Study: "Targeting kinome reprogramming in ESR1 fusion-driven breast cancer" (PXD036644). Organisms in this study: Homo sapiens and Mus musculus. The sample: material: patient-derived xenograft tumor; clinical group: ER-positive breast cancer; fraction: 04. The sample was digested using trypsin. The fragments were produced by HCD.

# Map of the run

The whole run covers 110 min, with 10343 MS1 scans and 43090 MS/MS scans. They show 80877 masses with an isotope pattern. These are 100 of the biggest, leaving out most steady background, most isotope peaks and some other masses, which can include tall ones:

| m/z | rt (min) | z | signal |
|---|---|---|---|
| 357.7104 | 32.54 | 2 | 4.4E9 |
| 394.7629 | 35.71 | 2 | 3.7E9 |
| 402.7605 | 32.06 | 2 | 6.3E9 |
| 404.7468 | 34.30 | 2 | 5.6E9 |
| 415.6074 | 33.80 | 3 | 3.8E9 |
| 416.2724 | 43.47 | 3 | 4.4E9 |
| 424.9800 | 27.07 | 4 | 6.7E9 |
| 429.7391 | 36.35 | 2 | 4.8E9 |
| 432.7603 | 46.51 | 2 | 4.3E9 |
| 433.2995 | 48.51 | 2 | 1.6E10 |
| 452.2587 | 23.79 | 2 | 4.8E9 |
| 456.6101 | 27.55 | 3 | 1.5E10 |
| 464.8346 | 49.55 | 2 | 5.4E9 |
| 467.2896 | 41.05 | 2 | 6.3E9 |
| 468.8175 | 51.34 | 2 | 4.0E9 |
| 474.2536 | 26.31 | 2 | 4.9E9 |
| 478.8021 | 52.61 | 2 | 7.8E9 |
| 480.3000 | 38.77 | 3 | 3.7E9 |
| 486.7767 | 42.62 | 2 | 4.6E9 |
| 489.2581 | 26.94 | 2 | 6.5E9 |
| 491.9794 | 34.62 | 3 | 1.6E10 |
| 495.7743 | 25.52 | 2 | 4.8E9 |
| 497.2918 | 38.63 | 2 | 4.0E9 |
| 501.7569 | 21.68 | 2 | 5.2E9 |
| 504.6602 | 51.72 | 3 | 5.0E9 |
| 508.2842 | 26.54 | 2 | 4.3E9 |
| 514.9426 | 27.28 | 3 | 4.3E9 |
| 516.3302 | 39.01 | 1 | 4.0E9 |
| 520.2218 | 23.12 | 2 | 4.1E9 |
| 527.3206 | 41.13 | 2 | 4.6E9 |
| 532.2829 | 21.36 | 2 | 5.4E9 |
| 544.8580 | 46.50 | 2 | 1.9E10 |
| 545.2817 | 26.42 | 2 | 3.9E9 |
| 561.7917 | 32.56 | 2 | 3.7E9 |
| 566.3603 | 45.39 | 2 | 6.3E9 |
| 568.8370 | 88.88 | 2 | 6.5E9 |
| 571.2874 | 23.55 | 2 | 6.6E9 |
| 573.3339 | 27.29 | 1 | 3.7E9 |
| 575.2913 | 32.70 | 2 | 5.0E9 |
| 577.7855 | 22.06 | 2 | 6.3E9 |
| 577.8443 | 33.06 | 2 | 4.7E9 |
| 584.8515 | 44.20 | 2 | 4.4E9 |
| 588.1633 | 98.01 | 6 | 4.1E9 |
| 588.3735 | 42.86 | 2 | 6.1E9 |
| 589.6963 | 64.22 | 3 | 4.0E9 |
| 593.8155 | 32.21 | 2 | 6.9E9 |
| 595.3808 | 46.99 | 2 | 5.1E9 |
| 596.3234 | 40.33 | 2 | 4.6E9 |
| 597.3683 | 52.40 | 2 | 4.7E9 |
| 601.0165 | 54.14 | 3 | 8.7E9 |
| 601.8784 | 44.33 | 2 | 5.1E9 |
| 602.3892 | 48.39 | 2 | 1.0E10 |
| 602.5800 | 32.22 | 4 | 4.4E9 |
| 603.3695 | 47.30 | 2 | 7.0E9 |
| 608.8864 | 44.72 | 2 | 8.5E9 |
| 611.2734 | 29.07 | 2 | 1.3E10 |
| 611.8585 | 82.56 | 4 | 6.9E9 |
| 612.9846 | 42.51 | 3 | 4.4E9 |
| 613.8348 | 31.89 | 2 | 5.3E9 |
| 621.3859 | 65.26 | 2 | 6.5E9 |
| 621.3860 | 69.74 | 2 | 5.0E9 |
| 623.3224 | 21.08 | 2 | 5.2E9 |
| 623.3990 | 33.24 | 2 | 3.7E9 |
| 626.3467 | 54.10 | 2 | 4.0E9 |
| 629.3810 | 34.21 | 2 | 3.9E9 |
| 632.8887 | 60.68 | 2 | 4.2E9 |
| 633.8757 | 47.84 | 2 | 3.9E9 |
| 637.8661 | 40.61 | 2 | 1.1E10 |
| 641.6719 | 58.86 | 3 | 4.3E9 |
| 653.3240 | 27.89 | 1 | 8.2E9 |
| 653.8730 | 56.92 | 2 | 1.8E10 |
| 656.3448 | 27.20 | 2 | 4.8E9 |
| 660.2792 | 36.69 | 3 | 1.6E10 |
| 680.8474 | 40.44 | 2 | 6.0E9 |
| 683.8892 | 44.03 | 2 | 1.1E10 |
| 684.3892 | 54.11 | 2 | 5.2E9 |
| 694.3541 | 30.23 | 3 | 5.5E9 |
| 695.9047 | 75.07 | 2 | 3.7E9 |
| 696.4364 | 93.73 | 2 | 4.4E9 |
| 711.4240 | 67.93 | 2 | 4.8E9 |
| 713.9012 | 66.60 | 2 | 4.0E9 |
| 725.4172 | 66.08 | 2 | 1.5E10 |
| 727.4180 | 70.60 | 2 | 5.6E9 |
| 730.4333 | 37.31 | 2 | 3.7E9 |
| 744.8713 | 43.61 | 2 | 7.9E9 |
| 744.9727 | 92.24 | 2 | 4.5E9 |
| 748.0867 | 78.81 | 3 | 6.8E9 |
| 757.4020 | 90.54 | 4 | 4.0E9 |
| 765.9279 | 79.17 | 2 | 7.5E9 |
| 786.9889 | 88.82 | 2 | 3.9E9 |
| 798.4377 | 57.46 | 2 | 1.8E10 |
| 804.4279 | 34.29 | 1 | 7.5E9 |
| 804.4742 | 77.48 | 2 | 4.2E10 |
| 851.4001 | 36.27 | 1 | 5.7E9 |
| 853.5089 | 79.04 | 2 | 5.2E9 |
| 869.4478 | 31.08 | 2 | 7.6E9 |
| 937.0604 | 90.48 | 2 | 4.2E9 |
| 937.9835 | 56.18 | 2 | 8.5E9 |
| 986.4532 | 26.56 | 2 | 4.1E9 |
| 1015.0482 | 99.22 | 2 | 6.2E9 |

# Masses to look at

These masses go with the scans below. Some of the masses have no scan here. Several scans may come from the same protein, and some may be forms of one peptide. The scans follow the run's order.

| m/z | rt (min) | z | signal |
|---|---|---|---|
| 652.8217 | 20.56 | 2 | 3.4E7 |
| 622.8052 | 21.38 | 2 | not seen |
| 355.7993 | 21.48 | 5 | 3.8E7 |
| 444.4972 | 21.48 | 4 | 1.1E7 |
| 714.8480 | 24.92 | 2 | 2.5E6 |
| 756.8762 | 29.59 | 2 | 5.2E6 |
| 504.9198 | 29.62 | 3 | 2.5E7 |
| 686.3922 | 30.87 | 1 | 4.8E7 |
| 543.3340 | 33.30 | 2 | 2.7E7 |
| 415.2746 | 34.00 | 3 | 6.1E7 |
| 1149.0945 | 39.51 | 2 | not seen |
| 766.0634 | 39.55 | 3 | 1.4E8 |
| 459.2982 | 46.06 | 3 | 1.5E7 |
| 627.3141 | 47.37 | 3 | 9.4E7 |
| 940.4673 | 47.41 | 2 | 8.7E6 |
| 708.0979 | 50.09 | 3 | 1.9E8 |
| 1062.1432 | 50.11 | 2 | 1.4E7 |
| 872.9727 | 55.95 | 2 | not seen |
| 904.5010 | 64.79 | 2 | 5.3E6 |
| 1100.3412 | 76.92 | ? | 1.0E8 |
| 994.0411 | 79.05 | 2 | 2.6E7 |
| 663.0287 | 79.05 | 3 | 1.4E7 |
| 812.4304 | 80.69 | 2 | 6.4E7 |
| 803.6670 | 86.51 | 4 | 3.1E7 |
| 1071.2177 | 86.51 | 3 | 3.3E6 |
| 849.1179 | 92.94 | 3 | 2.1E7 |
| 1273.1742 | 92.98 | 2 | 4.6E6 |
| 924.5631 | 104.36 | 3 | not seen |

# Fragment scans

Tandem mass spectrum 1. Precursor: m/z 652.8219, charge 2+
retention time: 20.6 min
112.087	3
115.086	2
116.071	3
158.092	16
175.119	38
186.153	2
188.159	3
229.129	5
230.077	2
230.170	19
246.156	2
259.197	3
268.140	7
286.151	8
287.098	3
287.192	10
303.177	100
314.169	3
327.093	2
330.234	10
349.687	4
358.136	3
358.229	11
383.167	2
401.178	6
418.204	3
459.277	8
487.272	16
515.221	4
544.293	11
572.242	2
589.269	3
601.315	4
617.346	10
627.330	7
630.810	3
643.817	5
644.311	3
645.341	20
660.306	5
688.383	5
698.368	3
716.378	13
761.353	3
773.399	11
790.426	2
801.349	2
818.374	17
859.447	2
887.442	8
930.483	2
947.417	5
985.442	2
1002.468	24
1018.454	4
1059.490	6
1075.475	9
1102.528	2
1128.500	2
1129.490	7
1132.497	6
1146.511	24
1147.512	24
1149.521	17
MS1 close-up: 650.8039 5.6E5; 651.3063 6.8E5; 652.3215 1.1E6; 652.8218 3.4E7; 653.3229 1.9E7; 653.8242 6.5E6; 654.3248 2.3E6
Likeliest peptide: [TMT6plex]-GAEGTAGNDGAR [very high]
Protein: Collagen alpha-2(V) chain (Col5a2, Q3U962, Mus musculus)
Fragment ions:
imm. R-NH3 112.087
y1-NH3 158.092
y1 175.119
y2-NH3 229.129
int. ND 230.077
intact tag 230.170
y2 246.156
a1 259.197
y3-NH3 286.151
int. GND 287.098
b1 287.192
y3 303.177
a2 330.234
int. AGND 358.136
b2 358.229
y4-NH3 401.178
y4 418.204
a3 459.277
b3 487.272
y5-NH3 515.221
b4 544.293
y6-NH3 572.242
y6 589.269
a5 617.346
b5-H2O 627.330
precursor-H2O 2+ 643.817
precursor-NH3 2+ 644.311
b5 645.341
y7 660.306
a6 688.383
b6-H2O 698.368
b6 716.378
y8 761.353
b7 773.399
y9-NH3 801.349
y9 818.374
a8 859.447
b8 887.442
y10 947.417
b9-NH3 985.442
b9 1002.468
y11 1018.454
b10 1059.490

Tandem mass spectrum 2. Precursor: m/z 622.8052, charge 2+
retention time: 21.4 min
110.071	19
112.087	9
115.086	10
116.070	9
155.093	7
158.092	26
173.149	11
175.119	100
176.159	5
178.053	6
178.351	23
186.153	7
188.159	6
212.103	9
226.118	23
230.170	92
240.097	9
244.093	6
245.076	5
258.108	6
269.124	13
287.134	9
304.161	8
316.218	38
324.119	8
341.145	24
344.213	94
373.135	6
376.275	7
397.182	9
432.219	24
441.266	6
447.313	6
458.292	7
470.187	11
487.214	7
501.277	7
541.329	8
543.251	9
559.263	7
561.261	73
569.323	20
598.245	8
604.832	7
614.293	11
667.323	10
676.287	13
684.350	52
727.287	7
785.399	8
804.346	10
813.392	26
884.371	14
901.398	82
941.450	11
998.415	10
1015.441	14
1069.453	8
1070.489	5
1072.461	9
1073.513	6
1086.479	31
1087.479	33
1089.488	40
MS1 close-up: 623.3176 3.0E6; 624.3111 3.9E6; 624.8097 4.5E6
Likeliest peptide: [TMT6plex]-NPQDEQER [very high]
Protein: Isoform 2 of Ankyrin-2 (ANK2, Q01484-2, Homo sapiens) (or a close relative)
Fragment ions:
imm. R-NH3 112.087
y1-NH3 158.092
y1 175.119
int. PQ 226.118
intact tag 230.170
int. EQ-H2O 240.097
int. QD 244.093
int. DE 245.076
int. EQ 258.108
y2-NH3 287.134
y2 304.161
a1 316.218
int. PQD 341.145
b1 344.213
int. QDE 373.135
y3 432.219
b2 441.266
int. PQDE 470.187
a3 541.329
y4-H2O 543.251
y4 561.261
b3 569.323
int. PQDEQ 598.245
precursor-NH3 2+ 614.293
b4-NH3 667.323
y5 676.287
b4 684.350
int. PQDEQE 727.287
a5 785.399
y6 804.346
b5 813.392
y7-NH3 884.371
y7 901.398
b6 941.450
b7 1070.489

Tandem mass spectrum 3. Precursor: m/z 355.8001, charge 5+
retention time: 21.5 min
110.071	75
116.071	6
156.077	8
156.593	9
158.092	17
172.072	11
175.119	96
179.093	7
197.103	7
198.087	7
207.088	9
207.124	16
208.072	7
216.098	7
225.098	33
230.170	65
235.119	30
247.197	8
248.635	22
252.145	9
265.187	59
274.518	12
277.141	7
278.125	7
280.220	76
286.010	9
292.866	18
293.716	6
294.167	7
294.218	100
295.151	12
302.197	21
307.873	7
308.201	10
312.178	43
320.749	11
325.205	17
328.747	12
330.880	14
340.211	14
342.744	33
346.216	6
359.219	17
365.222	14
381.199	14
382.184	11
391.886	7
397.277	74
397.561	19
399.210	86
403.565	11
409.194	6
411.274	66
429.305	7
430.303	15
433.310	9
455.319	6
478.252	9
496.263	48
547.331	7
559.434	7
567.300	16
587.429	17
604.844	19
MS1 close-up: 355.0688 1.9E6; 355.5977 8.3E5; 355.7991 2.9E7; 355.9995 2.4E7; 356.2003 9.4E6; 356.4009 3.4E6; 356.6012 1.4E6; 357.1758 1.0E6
Likeliest peptide: [TMT6plex]-K[TMT6plex]PHTNGDAPSHR [very high]
Protein: TBC1 domain family member 15 (TBC1D15, Q8TC07, Homo sapiens)
Fragment ions:
imm. H 110.071
y2 2+ 156.593
y1-NH3 158.092
int. NG 172.072
y1 175.119
int. SH-CO 197.103
int. TN-H2O 198.087
int. SH-H2O 207.088
int. PH-CO 207.124
int. TN 216.098
int. SH 225.098
intact tag 230.170
int. PH 235.119
y4 2+ 248.635
b3 3+ 274.518
y2-H2O 294.167
b1 2+ 294.218
y2-NH3 295.151
b4 3+ 308.201
y2 312.178
b2 2+ 342.744
b5 3+ 346.216
b6 3+ 365.222
y3-H2O 381.199
y3-NH3 382.184
y3 399.210
b7 3+ 403.565
b3 2+ 411.274
y4-H2O 478.252
y4 496.263
b6 2+ 547.331
a1 559.434
y5 567.300
b1 587.429
b7 2+ 604.844

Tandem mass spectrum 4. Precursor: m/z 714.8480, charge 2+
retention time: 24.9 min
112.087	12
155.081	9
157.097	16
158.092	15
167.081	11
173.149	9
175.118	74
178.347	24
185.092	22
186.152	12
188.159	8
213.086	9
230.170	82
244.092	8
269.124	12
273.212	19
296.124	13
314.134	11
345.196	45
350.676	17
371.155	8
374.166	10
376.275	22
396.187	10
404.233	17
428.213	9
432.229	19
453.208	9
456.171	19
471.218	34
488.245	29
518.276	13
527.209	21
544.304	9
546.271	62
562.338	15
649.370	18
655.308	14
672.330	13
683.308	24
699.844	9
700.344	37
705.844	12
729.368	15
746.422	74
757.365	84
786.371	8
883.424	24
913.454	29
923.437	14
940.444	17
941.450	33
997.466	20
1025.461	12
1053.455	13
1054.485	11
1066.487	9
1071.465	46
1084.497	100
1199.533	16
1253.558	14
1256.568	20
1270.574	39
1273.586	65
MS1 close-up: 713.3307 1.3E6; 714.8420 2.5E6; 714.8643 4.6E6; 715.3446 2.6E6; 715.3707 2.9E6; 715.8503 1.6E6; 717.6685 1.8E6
Likeliest peptide: [TMT6plex]-DSGGPGGPSPSER [very high]
Protein: Egl nine homolog 1 (EGLN1, Q9GZT9, Homo sapiens)
Fragment ions:
imm. R-NH3 112.087
int. GP 155.081
int. PS-CO 157.097
y1-NH3 158.092
int. PS-H2O 167.081
y1 175.118
int. PS 185.092
intact tag 230.170
int. GGPG 269.124
int. PSE-H2O 296.124
int. PSE 314.134
b1 345.196
y3-NH3 374.166
int. PGGPS 396.187
a2 404.233
b2 432.229
y4-NH3 471.218
y4 488.245
a4 518.276
b4 546.271
y6-NH3 655.308
y6 672.330
b6 700.344
precursor-H2O 2+ 705.844
a7 729.368
b7 757.365
y8 786.371
y9 883.424
a9 913.454
b9-H2O 923.437
y10 940.444
b9 941.450
y11 997.466
y12-H2O 1066.487
y12 1084.497

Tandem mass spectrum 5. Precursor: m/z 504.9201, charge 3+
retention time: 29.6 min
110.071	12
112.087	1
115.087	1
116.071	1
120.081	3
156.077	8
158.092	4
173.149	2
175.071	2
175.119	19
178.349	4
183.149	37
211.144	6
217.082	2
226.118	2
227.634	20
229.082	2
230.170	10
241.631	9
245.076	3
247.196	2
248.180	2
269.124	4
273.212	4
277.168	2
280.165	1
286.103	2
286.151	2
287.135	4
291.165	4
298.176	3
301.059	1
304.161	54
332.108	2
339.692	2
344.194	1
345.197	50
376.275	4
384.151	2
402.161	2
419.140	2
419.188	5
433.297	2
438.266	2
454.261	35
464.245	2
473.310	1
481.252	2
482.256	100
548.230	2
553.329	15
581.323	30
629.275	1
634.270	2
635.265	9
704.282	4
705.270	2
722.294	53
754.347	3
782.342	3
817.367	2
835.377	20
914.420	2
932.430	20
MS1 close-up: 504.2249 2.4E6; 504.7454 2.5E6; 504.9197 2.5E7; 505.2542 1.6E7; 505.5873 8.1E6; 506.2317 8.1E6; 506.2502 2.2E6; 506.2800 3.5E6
Likeliest peptide: [TMT6plex]-DHVPISSEDER [very high]
Protein: Ubiquitin-like modifier-activating enzyme 6 (UBA6, A0AVT1, Homo sapiens)
Fragment ions:
imm. H 110.071
imm. R-NH3 112.087
y1-NH3 158.092
int. SS 175.071
y1 175.119
int. PI-CO 183.149
int. PI 211.144
int. SE 217.082
intact tag 230.170
b2 2+ 241.631
int. ED 245.076
int. PIS-H2O 280.165
y2-H2O 286.151
y2-NH3 287.135
b3 2+ 291.165
int. PIS 298.176
y2 304.161
int. SED 332.108
b4 2+ 339.692
b1 345.197
y3-NH3 402.161
int. SSED 419.140
y3 419.188
a2 454.261
b2-H2O 464.245
b2 482.256
y4 548.230
a3 553.329
b3 581.323
int. PISSED 629.275
y5 635.265
y6-H2O 704.282
y6-NH3 705.270
y6 722.294
y7-H2O 817.367
y7 835.377
y8-H2O 914.420
y8 932.430

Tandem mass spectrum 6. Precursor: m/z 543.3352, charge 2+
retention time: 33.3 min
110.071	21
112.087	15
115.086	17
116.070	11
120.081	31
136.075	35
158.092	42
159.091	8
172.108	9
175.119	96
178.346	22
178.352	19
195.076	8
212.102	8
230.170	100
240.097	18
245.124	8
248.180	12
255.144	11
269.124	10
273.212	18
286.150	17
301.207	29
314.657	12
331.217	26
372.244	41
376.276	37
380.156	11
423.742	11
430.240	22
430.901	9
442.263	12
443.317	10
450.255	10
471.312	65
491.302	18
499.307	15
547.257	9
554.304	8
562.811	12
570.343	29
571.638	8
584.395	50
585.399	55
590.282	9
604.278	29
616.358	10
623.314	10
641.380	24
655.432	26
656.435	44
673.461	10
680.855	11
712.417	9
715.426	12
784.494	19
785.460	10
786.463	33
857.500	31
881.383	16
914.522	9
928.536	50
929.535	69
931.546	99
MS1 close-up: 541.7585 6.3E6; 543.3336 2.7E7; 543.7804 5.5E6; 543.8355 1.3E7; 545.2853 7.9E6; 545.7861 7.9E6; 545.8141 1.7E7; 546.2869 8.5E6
Likeliest peptide: [TMT6plex]-AAVLAQQR [very high]
Protein: Protein Shroom1 (SHROOM1, Q2M3G4, Homo sapiens)
Fragment ions:
imm. R-NH3 112.087
y1-NH3 158.092
y1 175.119
intact tag 230.170
a1 273.212
y2-NH3 286.150
b1 301.207
b2 372.244
a3 443.317
b3 471.312
b4 584.395
b5 655.432
y7 785.460

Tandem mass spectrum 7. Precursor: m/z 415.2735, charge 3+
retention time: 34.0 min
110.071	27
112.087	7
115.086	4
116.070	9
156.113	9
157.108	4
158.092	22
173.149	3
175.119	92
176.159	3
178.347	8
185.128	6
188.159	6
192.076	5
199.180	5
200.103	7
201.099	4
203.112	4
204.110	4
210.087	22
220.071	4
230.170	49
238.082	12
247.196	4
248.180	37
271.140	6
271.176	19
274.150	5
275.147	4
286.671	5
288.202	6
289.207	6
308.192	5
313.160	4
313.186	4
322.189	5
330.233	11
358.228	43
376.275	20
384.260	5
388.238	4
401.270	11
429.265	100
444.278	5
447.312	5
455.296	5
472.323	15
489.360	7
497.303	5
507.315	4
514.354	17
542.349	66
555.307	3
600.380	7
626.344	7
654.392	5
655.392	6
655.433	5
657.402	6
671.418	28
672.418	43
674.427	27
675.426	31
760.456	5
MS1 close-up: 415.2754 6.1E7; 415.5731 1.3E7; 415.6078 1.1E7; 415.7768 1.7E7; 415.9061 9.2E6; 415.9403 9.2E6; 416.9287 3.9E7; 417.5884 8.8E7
Likeliest peptide: no peptide assigned

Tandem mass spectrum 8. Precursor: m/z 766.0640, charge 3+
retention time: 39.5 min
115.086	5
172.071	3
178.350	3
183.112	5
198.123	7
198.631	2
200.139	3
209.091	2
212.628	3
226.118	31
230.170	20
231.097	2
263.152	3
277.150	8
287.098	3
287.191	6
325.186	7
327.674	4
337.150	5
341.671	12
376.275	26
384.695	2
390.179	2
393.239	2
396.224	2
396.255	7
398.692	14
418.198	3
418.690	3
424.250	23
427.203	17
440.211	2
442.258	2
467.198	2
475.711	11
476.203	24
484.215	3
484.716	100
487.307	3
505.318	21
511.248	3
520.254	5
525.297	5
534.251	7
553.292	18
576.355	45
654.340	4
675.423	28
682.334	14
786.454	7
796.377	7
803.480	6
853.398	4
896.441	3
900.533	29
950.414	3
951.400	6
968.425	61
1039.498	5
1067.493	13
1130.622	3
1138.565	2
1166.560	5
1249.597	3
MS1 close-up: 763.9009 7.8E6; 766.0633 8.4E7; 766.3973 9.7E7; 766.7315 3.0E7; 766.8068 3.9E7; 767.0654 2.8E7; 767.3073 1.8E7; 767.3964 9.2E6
Likeliest peptide: [TMT6plex]-GHEENGDVVTEPQVAEK[TMT6plex] [very high]
Protein: ATP-binding cassette sub-family F member 2 (ABCF2, Q9UG63, Homo sapiens)
Fragment ions:
int. NG 172.071
int. PQ-CO 198.123
b2 2+ 212.628
int. PQ 226.118
intact tag 230.170
int. TE 231.097
b3 2+ 277.150
int. NGD 287.098
b1 287.191
int. PQV 325.186
b4 2+ 341.671
y1 376.275
b5-NH3 2+ 390.179
y5-H2O 2+ 393.239
int. PQVA 396.224
a2 396.255
b5 2+ 398.692
b6-H2O 2+ 418.198
b6-NH3 2+ 418.690
b2 424.250
b6 2+ 427.203
y6-NH3 2+ 442.258
b7-H2O 2+ 475.711
b7-NH3 2+ 476.203
b7 2+ 484.716
y2-H2O 487.307
y2 505.318
a3 525.297
b8 2+ 534.251
b3 553.292
y3 576.355
a4 654.340
y4 675.423
b4 682.334
y5-NH3 786.454
b5 796.377
y5 803.480
b6 853.398
b15 2+ 896.441
y6 900.533
b7-H2O 950.414
b7-NH3 951.400
b7 968.425
a8 1039.498
b8 1067.493
y8 1130.622
a9 1138.565
b9 1166.560
b10-H2O 1249.597

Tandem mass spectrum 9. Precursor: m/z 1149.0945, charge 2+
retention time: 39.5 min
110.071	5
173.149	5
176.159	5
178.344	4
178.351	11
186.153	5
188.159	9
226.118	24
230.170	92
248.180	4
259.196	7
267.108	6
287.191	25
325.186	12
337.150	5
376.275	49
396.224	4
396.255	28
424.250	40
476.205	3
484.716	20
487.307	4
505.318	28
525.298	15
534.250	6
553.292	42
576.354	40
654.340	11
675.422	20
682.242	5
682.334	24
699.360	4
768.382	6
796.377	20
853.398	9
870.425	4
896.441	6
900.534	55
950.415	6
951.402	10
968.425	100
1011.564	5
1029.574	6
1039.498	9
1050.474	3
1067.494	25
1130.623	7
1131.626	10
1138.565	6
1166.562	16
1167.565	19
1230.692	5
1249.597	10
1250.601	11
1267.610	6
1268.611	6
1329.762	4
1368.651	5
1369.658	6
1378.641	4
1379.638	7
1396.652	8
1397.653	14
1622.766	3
Likeliest peptide: [TMT6plex]-GHEENGDVVTEPQVAEK[TMT6plex] at M+1 [very high]
Protein: ATP-binding cassette sub-family F member 2 (ABCF2, Q9UG63, Homo sapiens)
Fragment ions:
imm. H 110.071
int. PQ 226.118
intact tag 230.170
a1 259.196
int. HE 267.108
b1 287.191
int. PQV 325.186
y1 376.275
int. PQVA 396.224
a2 396.255
b2 424.250
y2-H2O 487.307
y2 505.318
a3 525.298
b8 2+ 534.250
b3 553.292
y3 576.354
a4 654.340
y4 675.422
b4 682.334
a5 768.382
b5 796.377
b6 853.398
b15 2+ 896.441
y6 900.534
b7-H2O 950.415
b7-NH3 951.402
b7 968.425
y7-H2O 1011.564
y7 1029.574
a8 1039.498
b8-NH3 1050.474
b8 1067.494
y8 1130.623
y8 M+1 1131.626
a9 1138.565
b9 1166.562
b9 M+1 1167.565
b10-H2O 1249.597
b10-H2O M+1 1250.601
b10 1267.610
b10 M+1 1268.611
a11 1368.651
a11 M+1 1369.658
b11-H2O 1378.641
b11-NH3 1379.638
b11 1396.652
b11 M+1 1397.653

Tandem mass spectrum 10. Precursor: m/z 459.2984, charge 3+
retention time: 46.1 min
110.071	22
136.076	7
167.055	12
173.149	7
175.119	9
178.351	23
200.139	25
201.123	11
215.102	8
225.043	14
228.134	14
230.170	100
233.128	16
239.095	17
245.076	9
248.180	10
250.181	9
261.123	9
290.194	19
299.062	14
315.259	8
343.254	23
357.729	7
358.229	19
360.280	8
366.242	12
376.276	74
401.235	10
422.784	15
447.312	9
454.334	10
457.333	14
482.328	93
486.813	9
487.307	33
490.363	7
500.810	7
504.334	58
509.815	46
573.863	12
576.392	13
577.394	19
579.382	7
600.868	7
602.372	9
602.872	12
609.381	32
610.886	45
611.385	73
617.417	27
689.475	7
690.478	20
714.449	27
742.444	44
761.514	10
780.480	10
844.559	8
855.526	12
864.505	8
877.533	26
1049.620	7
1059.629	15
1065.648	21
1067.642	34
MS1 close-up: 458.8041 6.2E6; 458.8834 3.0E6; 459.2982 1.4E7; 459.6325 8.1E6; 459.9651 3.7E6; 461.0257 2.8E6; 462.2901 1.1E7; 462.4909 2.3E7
Likeliest peptide: [TMT6plex]-LRPYLQK[TMT6plex] [very high]
Protein: Methionine--tRNA ligase, cytoplasmic (MARS1, P56192, Homo sapiens)
Fragment ions:
imm. Y 136.076
intact tag 230.170
b2 2+ 250.181
b3-NH3 2+ 290.194
a1 315.259
b1 343.254
y1 376.276
b2-NH3 482.328
y2-NH3 487.307
b6 2+ 500.810
y2 504.334
b3-NH3 579.382
y3 617.417
b4-NH3 742.444
y4 780.480
b5-NH3 855.526
y5 877.533

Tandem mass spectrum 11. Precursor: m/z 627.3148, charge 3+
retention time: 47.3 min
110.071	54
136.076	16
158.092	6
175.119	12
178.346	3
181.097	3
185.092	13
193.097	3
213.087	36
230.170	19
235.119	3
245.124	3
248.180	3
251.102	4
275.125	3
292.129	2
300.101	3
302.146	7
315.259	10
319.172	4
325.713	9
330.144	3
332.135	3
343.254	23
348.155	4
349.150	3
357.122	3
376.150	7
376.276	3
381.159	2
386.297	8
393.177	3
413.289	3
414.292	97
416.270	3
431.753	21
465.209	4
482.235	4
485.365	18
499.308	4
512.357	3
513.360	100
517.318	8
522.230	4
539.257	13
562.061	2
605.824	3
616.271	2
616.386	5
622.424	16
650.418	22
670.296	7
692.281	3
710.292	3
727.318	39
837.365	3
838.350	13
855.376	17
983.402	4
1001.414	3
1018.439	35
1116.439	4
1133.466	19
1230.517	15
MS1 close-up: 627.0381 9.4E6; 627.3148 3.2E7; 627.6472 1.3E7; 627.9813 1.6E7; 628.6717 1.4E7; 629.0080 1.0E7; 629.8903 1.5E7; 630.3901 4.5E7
Likeliest peptide: [TMT6plex]-IAVHPDYQGMGYGSR [very high]
Protein: RNA cytidine acetyltransferase (NAT10, Q9H0A0, Homo sapiens)
Fragment ions:
imm. H 110.071
imm. Y 136.076
y1-NH3 158.092
y1 175.119
int. PD-CO 185.092
int. PD 213.087
intact tag 230.170
int. HP 235.119
y2-NH3 245.124
int. YQ 292.129
y3-NH3 302.146
a1 315.259
y3 319.172
b4 2+ 325.713
b1 343.254
int. YQG 349.150
int. PDY 376.150
a2 386.297
b2 414.292
b6 2+ 431.753
y4-NH3 465.209
y4 482.235
a3 485.365
b3 513.360
y5-NH3 522.230
y5 539.257
b9 2+ 605.824
a4 622.424
b4 650.418
y6 670.296
y7-NH3 710.292
y7 727.318
y8-H2O 837.365
y8-NH3 838.350
y8 855.376
y9-NH3 1001.414
y9 1018.439
y10-NH3 1116.439
y10 1133.466
y11 1230.517

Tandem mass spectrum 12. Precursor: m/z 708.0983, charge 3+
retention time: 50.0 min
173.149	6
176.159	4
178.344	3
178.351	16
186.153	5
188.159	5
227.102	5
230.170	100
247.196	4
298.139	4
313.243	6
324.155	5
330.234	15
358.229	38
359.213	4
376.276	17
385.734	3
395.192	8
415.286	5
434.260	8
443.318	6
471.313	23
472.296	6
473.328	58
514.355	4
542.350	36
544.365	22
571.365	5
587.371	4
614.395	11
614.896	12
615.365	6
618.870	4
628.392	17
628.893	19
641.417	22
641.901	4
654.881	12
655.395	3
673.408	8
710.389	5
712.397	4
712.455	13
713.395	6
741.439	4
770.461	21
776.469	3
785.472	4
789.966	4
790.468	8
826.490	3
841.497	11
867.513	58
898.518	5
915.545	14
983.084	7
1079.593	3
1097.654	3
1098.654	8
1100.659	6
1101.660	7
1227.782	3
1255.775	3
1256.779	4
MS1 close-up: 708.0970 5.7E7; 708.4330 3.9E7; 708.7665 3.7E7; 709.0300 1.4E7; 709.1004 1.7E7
Likeliest peptide: [TMT6plex]-QLAVAEGK[TMT6plex]PPEAPK[TMT6plex] [very high]
Protein: Methionine--tRNA ligase, cytoplasmic (MARS1, P56192, Homo sapiens)
Fragment ions:
int. PE 227.102
intact tag 230.170
int. PEA 298.139
int. PPE 324.155
a1 330.234
b1 358.229
y1 376.276
y5 2+ 385.734
int. PPEA 395.192
int. GK[TMT6plex] 415.286
y6 2+ 434.260
a2 443.318
b2 471.313
y2 473.328
a3 514.355
b3 542.350
y3 544.365
int. AEGK[TMT6plex] 615.365
b8 2+ 628.392
b8 2+ M+1 628.893
b4 641.417
y4-H2O 655.395
y4 673.408
b5 712.455
y10 2+ 741.439
y5 770.461
b11 2+ 789.966
b11 2+ M+1 790.468
y12 2+ 826.490
b6 841.497
y6 867.513
b7 898.518
a8 1227.782
b8 1255.775
b8 M+1 1256.779

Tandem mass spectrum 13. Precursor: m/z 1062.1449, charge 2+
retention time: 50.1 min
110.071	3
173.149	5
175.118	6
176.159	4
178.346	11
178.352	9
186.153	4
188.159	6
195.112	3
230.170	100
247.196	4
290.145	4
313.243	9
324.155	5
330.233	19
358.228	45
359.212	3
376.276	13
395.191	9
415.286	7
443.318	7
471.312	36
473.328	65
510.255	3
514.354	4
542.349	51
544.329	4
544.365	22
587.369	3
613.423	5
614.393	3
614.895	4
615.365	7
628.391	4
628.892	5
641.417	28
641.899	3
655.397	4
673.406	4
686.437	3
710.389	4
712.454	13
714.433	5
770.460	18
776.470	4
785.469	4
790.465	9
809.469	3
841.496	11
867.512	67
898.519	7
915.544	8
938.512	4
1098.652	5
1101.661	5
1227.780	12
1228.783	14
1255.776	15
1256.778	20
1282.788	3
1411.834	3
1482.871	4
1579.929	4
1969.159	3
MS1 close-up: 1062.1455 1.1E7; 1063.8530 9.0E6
Likeliest peptide: [TMT6plex]-QLAVAEGK[TMT6plex]PPEAPK[TMT6plex] at M+1 [very high]
Protein: Methionine--tRNA ligase, cytoplasmic (MARS1, P56192, Homo sapiens)
Fragment ions:
int. PP 195.112
intact tag 230.170
int. PPE 324.155
a1 330.233
b1 358.228
y1 376.276
int. PPEA 395.191
int. GK[TMT6plex] 415.286
a2 443.318
b2 471.312
y2 473.328
a3 514.354
b3 542.349
int. EGK[TMT6plex] 544.329
y3 544.365
a4 613.423
int. AEGK[TMT6plex] 615.365
b8 2+ 628.391
b8 2+ M+1 628.892
b4 641.417
y4-H2O 655.397
y4 673.406
b5 712.454
y5 770.460
b6 841.496
y6 867.512
b7 898.519
a8 1227.780
a8 M+1 1228.783
b8 1255.776
b8 M+1 1256.778

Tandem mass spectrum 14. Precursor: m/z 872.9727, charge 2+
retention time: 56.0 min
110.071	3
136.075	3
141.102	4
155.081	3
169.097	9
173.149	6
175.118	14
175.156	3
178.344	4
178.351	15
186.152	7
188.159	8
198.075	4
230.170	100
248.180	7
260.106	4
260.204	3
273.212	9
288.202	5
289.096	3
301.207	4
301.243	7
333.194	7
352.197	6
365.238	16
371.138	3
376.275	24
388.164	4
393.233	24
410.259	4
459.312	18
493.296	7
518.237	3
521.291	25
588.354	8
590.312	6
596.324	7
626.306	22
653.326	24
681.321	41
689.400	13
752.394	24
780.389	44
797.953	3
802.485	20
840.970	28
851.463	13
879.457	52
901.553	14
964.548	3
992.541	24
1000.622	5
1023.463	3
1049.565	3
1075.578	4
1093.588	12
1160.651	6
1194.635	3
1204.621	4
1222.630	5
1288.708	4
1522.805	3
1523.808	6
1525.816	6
Likeliest peptide: [TMT6plex]-YQC[Carbamidomethyl]VVLTEM[Oxidation]K[TMT6plex] [very high]
Protein: Ubiquitin-like modifier-activating enzyme 6 (UBA6, A0AVT1, Homo sapiens)
Fragment ions:
imm. Y 136.075
intact tag 230.170
a1 365.238
y1 376.275
int. QC[Carbamidomethyl]V 388.164
b1 393.233
y2-CH4SO 459.312
a2 493.296
b2 521.291
y3-CH4SO 588.354
a3 653.326
b3 681.321
y4-CH4SO 689.400
a4 752.394
b4 780.389
y5-CH4SO 802.485
precursor-CH4SO 2+ 840.970
a5 851.463
b5 879.457
y6-CH4SO 901.553
a6 964.548
b6 992.541
y7-CH4SO 1000.622
b7-H2O 1075.578
b7 1093.588
y8-CH4SO 1160.651
a8 1194.635
b8-H2O 1204.621
b8 1222.630
y9-CH4SO 1288.708

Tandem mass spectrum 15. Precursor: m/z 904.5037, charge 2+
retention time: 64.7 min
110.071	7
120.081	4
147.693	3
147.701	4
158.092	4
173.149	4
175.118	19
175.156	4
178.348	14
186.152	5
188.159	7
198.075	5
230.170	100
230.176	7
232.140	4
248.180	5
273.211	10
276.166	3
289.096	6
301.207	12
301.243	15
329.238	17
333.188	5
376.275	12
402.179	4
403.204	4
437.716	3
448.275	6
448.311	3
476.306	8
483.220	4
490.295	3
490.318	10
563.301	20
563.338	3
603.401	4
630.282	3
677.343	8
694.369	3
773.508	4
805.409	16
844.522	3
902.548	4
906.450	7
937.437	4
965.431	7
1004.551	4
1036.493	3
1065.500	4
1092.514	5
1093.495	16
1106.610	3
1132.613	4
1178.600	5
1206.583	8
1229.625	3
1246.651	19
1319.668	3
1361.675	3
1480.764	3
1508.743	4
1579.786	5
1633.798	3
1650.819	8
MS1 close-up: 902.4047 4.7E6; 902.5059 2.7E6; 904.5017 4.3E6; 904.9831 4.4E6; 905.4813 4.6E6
Likeliest peptide: [TMT6plex]-VFSNNDEGLINK[TMT6plex] [very high]
Protein: F-box/LRR-repeat protein 2 (FBXL2, Q9UKC9, Homo sapiens)
Fragment ions:
imm. F 120.081
intact tag 230.170
a1 301.243
b1 329.238
y1 376.275
a2 448.311
b2 476.306
y2 490.318
b3 563.338
y3 603.401
y5 773.508
y6 902.548
b6 906.450
b8 1092.514
Further peaks fit a co-eluting peptide: [TMT6plex]-AFDNQC[Carbamidomethyl]QILLTTR (2+, m/z 904.98): y1 175.118, y2 276.166, b2 448.275, y4 490.295, b3 563.301, b4 677.343, y7 844.522, b6 965.431, y8 1004.551, b7 1093.495, y9 1132.613, b8 1206.583, y10 1246.651, b9 1319.668, y11 1361.675, y12 1508.743

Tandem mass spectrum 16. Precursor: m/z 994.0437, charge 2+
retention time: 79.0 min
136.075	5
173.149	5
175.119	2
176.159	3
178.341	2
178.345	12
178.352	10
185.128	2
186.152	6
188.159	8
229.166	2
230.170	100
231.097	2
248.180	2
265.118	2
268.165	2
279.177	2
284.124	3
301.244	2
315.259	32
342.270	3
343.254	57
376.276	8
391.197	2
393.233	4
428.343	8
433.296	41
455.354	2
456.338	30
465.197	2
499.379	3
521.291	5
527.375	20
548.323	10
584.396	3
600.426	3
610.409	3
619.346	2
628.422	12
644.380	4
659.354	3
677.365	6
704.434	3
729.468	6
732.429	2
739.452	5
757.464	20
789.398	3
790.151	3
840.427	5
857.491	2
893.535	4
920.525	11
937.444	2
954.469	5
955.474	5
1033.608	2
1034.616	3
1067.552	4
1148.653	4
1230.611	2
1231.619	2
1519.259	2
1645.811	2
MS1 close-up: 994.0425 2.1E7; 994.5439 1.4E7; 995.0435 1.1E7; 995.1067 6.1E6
Likeliest peptide: [TMT6plex]-LIATEYLNYEDGK[TMT6plex] [high] / [TMT6plex]-IIATEYLNYEDGK[TMT6plex] [very low]
Protein: Methionine--tRNA ligase, cytoplasmic (MARS1, P56192, Homo sapiens)
Fragment ions for the leading candidate:
imm. Y 136.075
int. IA 185.128
intact tag 230.170
int. TE 231.097
a1 315.259
b1 343.254
y1 376.276
int. YLN 391.197
a2 428.343
y2 433.296
b2 456.338
int. ATEY 465.197
a3 499.379
b3 527.375
y3 548.323
a4 600.426
b4-H2O 610.409
b4 628.422
y4-H2O 659.354
y4 677.365
a5 729.468
b5-H2O 739.452
b5 757.464
y5 840.427
b6 920.525
y6-NH3 937.444
y6 954.469
y6 M+1 955.474
b7 1033.608
y7 1067.552
y8 1230.611
y8 M+1 1231.619

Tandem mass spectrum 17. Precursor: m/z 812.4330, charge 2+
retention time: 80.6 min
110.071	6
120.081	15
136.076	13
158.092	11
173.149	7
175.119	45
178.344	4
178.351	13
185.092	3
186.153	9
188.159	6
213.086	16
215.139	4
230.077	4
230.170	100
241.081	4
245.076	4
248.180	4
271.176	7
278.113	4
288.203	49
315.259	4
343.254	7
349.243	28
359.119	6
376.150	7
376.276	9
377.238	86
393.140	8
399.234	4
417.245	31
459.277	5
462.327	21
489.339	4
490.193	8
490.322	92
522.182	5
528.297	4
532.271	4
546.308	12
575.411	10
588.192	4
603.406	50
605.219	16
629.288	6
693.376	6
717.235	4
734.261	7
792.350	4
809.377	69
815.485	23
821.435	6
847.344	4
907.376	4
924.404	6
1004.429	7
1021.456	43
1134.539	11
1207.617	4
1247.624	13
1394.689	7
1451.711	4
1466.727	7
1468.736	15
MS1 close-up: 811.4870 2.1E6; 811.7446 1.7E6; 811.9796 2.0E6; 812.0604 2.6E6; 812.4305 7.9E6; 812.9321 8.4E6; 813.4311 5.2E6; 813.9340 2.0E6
Likeliest peptide: [TMT6plex]-FLIPDYNDEIR [very high]
Protein: KH domain-containing, RNA-binding, signal transduction-associated protein 3 (KHDRBS3, O75525, Homo sapiens)
Fragment ions:
imm. F 120.081
imm. Y 136.076
y1-NH3 158.092
y1 175.119
int. PD-CO 185.092
int. PD 213.086
int. ND 230.077
intact tag 230.170
int. DE 245.076
y2-NH3 271.176
int. YN 278.113
y2 288.203
a1 349.243
int. NDE 359.119
int. PDY 376.150
b1 377.238
int. DYN 393.140
y3-H2O 399.234
y3 417.245
a2 462.327
int. PDYN 490.193
b2 490.322
int. YNDE 522.182
y4 532.271
a3 575.411
b3 603.406
int. PDYND 605.219
y5-NH3 629.288
int. PDYNDE 734.261
y6-NH3 792.350
y6 809.377
b5 815.485
y7-NH3 907.376
y7 924.404
y8-NH3 1004.429
y8 1021.456
y9 1134.539
b8 1207.617
y10 1247.624

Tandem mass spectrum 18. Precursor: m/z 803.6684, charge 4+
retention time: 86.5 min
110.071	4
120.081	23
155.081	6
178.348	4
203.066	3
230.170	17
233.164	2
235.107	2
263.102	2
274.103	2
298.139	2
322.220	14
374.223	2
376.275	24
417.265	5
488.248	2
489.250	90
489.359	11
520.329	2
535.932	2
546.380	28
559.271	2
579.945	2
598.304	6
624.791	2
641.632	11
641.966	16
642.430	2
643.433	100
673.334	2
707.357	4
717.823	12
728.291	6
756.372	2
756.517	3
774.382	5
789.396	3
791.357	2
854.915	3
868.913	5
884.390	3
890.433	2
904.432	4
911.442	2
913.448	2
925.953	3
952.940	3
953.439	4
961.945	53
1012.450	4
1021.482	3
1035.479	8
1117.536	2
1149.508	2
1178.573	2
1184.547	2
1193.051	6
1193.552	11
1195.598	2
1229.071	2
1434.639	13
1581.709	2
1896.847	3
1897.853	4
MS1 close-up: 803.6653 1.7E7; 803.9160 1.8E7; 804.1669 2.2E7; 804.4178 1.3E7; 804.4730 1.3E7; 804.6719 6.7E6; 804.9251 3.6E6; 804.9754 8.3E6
Likeliest peptide: [TMT6plex]-GSDPSTHQRPPSEMADFLSDAIPGLK[TMT6plex] [very high]
Protein: TBC1 domain family member 15 (TBC1D15, Q8TC07, Homo sapiens)
Fragment ions:
imm. H 110.071
imm. F 120.081
int. PG 155.081
int. SD 203.066
intact tag 230.170
int. DF-CO 235.107
int. DF 263.102
int. SDA 274.103
y4 2+ 322.220
b2 374.223
y1 376.275
b3 489.250
y2 489.359
b13 3+ 535.932
y3 546.380
b9 2+ 598.304
b16 3+ 641.632
b16 3+ M+1 641.966
y4 643.433
b5 673.334
int. PSTHQR 707.357
b6-H2O 756.372
y5 756.517
b6 774.382
b14 2+ 868.913
b15 2+ 904.432
b7 911.442
b16-H2O 2+ 952.940
b16-NH3 2+ 953.439
b16 2+ 961.945
b8-H2O 1021.482
b17 2+ 1035.479
b9-NH3 1178.573
b20-NH3 2+ 1184.547
b20 2+ 1193.051
b20 2+ M+1 1193.552
b9 1195.598

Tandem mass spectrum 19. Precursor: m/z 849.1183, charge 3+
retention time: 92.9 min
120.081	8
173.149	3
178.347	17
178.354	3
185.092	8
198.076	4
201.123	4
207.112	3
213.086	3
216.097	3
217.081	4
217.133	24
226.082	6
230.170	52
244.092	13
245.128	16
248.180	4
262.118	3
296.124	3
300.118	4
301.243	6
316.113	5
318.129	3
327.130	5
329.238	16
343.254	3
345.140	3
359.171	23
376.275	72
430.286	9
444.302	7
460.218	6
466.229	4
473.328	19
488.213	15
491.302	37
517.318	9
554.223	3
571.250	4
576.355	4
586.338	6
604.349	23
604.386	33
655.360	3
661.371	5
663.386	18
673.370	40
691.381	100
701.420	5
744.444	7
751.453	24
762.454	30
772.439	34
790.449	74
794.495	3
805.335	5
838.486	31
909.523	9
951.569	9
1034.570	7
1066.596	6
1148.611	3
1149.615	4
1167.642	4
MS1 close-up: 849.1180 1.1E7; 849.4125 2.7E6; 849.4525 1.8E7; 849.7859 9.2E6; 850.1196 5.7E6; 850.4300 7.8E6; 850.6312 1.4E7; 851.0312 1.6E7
Likeliest peptide: [TMT6plex]-VTSSSVPFNETTDLSFLDK[TMT6plex] [very high]
Protein: Ubiquitin-like modifier-activating enzyme 6 (UBA6, A0AVT1, Homo sapiens)
Fragment ions:
imm. F 120.081
int. LS 201.123
int. NE-CO 216.097
int. TD 217.081
int. PF-CO 217.133
int. NE-H2O 226.082
intact tag 230.170
int. NE 244.092
int. PF 245.128
int. FN 262.118
int. TTD-H2O 300.118
a1 301.243
int. TTD 318.129
int. NET-H2O 327.130
b1 329.238
int. NET 345.140
int. PFN 359.171
y1 376.275
b2 430.286
int. PFNE 488.213
y2 491.302
b3 517.318
a4 576.355
b4-H2O 586.338
b4 604.349
y3 604.386
a5 663.386
b5-H2O 673.370
b5 691.381
y4 751.453
a6 762.454
b6-H2O 772.439
b6 790.449
y5 838.486
y6 951.569
b8 1034.570
y7 1066.596
b9 1148.611
b9 M+1 1149.615
y8 1167.642

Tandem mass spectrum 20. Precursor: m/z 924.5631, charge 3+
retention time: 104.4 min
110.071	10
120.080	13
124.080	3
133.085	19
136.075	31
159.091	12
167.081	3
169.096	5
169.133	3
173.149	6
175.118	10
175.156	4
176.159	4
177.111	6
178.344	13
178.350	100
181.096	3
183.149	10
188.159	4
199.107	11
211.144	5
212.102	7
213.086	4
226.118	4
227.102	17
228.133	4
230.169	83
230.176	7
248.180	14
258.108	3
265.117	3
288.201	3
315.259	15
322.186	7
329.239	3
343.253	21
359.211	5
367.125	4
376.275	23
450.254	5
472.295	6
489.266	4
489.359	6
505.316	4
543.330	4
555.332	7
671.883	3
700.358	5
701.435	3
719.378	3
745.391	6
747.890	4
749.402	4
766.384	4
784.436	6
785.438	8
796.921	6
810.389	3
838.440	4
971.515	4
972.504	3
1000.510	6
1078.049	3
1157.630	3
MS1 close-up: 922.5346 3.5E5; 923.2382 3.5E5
Likeliest peptide: no reliable match

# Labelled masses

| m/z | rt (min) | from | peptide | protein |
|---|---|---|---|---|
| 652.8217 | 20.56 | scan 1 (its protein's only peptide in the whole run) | [TMT6plex]-GAEGTAGNDGAR | Col5a2 (rests on one peptide) |
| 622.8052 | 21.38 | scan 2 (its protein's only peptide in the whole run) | [TMT6plex]-NPQDEQER | ANK2 (or a close relative) (rests on one peptide) |
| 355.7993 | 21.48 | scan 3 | [TMT6plex]-K[TMT6plex]PHTNGDAPSHR | TBC1D15 |
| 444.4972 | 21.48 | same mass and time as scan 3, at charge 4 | [TMT6plex]-K[TMT6plex]PHTNGDAPSHR | TBC1D15 |
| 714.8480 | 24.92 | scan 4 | [TMT6plex]-DSGGPGGPSPSER | EGLN1 |
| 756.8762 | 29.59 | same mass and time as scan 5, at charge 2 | [TMT6plex]-DHVPISSEDER | UBA6 |
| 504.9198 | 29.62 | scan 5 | [TMT6plex]-DHVPISSEDER | UBA6 |
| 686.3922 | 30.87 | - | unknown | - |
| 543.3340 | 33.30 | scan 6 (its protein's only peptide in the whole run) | [TMT6plex]-AAVLAQQR | SHROOM1 (rests on one peptide) |
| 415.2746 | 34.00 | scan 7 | unknown | - |
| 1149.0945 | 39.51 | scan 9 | [TMT6plex]-GHEENGDVVTEPQVAEK[TMT6plex] at M+1 | ABCF2 |
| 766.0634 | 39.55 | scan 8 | [TMT6plex]-GHEENGDVVTEPQVAEK[TMT6plex] | ABCF2 |
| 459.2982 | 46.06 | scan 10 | [TMT6plex]-LRPYLQK[TMT6plex] | MARS1 |
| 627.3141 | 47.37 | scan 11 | [TMT6plex]-IAVHPDYQGMGYGSR | NAT10 |
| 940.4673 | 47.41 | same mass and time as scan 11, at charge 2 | [TMT6plex]-IAVHPDYQGMGYGSR | NAT10 |
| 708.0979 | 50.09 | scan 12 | [TMT6plex]-QLAVAEGK[TMT6plex]PPEAPK[TMT6plex] | MARS1 |
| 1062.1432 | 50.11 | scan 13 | [TMT6plex]-QLAVAEGK[TMT6plex]PPEAPK[TMT6plex] at M+1 | MARS1 |
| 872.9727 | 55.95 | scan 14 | [TMT6plex]-YQC[Carbamidomethyl]VVLTEM[Oxidation]K[TMT6plex] | UBA6 |
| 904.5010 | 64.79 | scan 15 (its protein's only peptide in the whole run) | [TMT6plex]-VFSNNDEGLINK[TMT6plex] | FBXL2 (rests on one peptide) |
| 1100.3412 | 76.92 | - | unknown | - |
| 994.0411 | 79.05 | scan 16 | [TMT6plex]-LIATEYLNYEDGK[TMT6plex] | MARS1 |
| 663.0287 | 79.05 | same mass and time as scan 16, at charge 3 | [TMT6plex]-LIATEYLNYEDGK[TMT6plex] | MARS1 |
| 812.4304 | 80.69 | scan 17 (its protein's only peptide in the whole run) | [TMT6plex]-FLIPDYNDEIR | KHDRBS3 (rests on one peptide) |
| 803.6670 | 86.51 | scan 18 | [TMT6plex]-GSDPSTHQRPPSEMADFLSDAIPGLK[TMT6plex] | TBC1D15 |
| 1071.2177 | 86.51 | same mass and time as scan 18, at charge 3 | [TMT6plex]-GSDPSTHQRPPSEMADFLSDAIPGLK[TMT6plex] | TBC1D15 |
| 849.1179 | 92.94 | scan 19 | [TMT6plex]-VTSSSVPFNETTDLSFLDK[TMT6plex] | UBA6 |
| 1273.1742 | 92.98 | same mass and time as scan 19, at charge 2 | [TMT6plex]-VTSSSVPFNETTDLSFLDK[TMT6plex] | UBA6 |
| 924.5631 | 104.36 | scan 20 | unknown | - |

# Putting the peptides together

- Scans 3 and 18: 2 peptides of TBC1 domain family member 15 (TBC1D15, Q8TC07, Homo sapiens). These scans cover residues 109-120 and 263-288 of its 691 residues.
- Scans 5, 14 and 19: 3 peptides of Ubiquitin-like modifier-activating enzyme 6 (UBA6, A0AVT1, Homo sapiens). These scans cover residues 135-163 and 812-822 of its 1052 residues.
- Scans 10, 12, 13 and 16: 3 peptides of Methionine--tRNA ligase, cytoplasmic (MARS1, P56192, Homo sapiens). These scans cover residues 198-204, 581-593 and 882-895 of its 900 residues.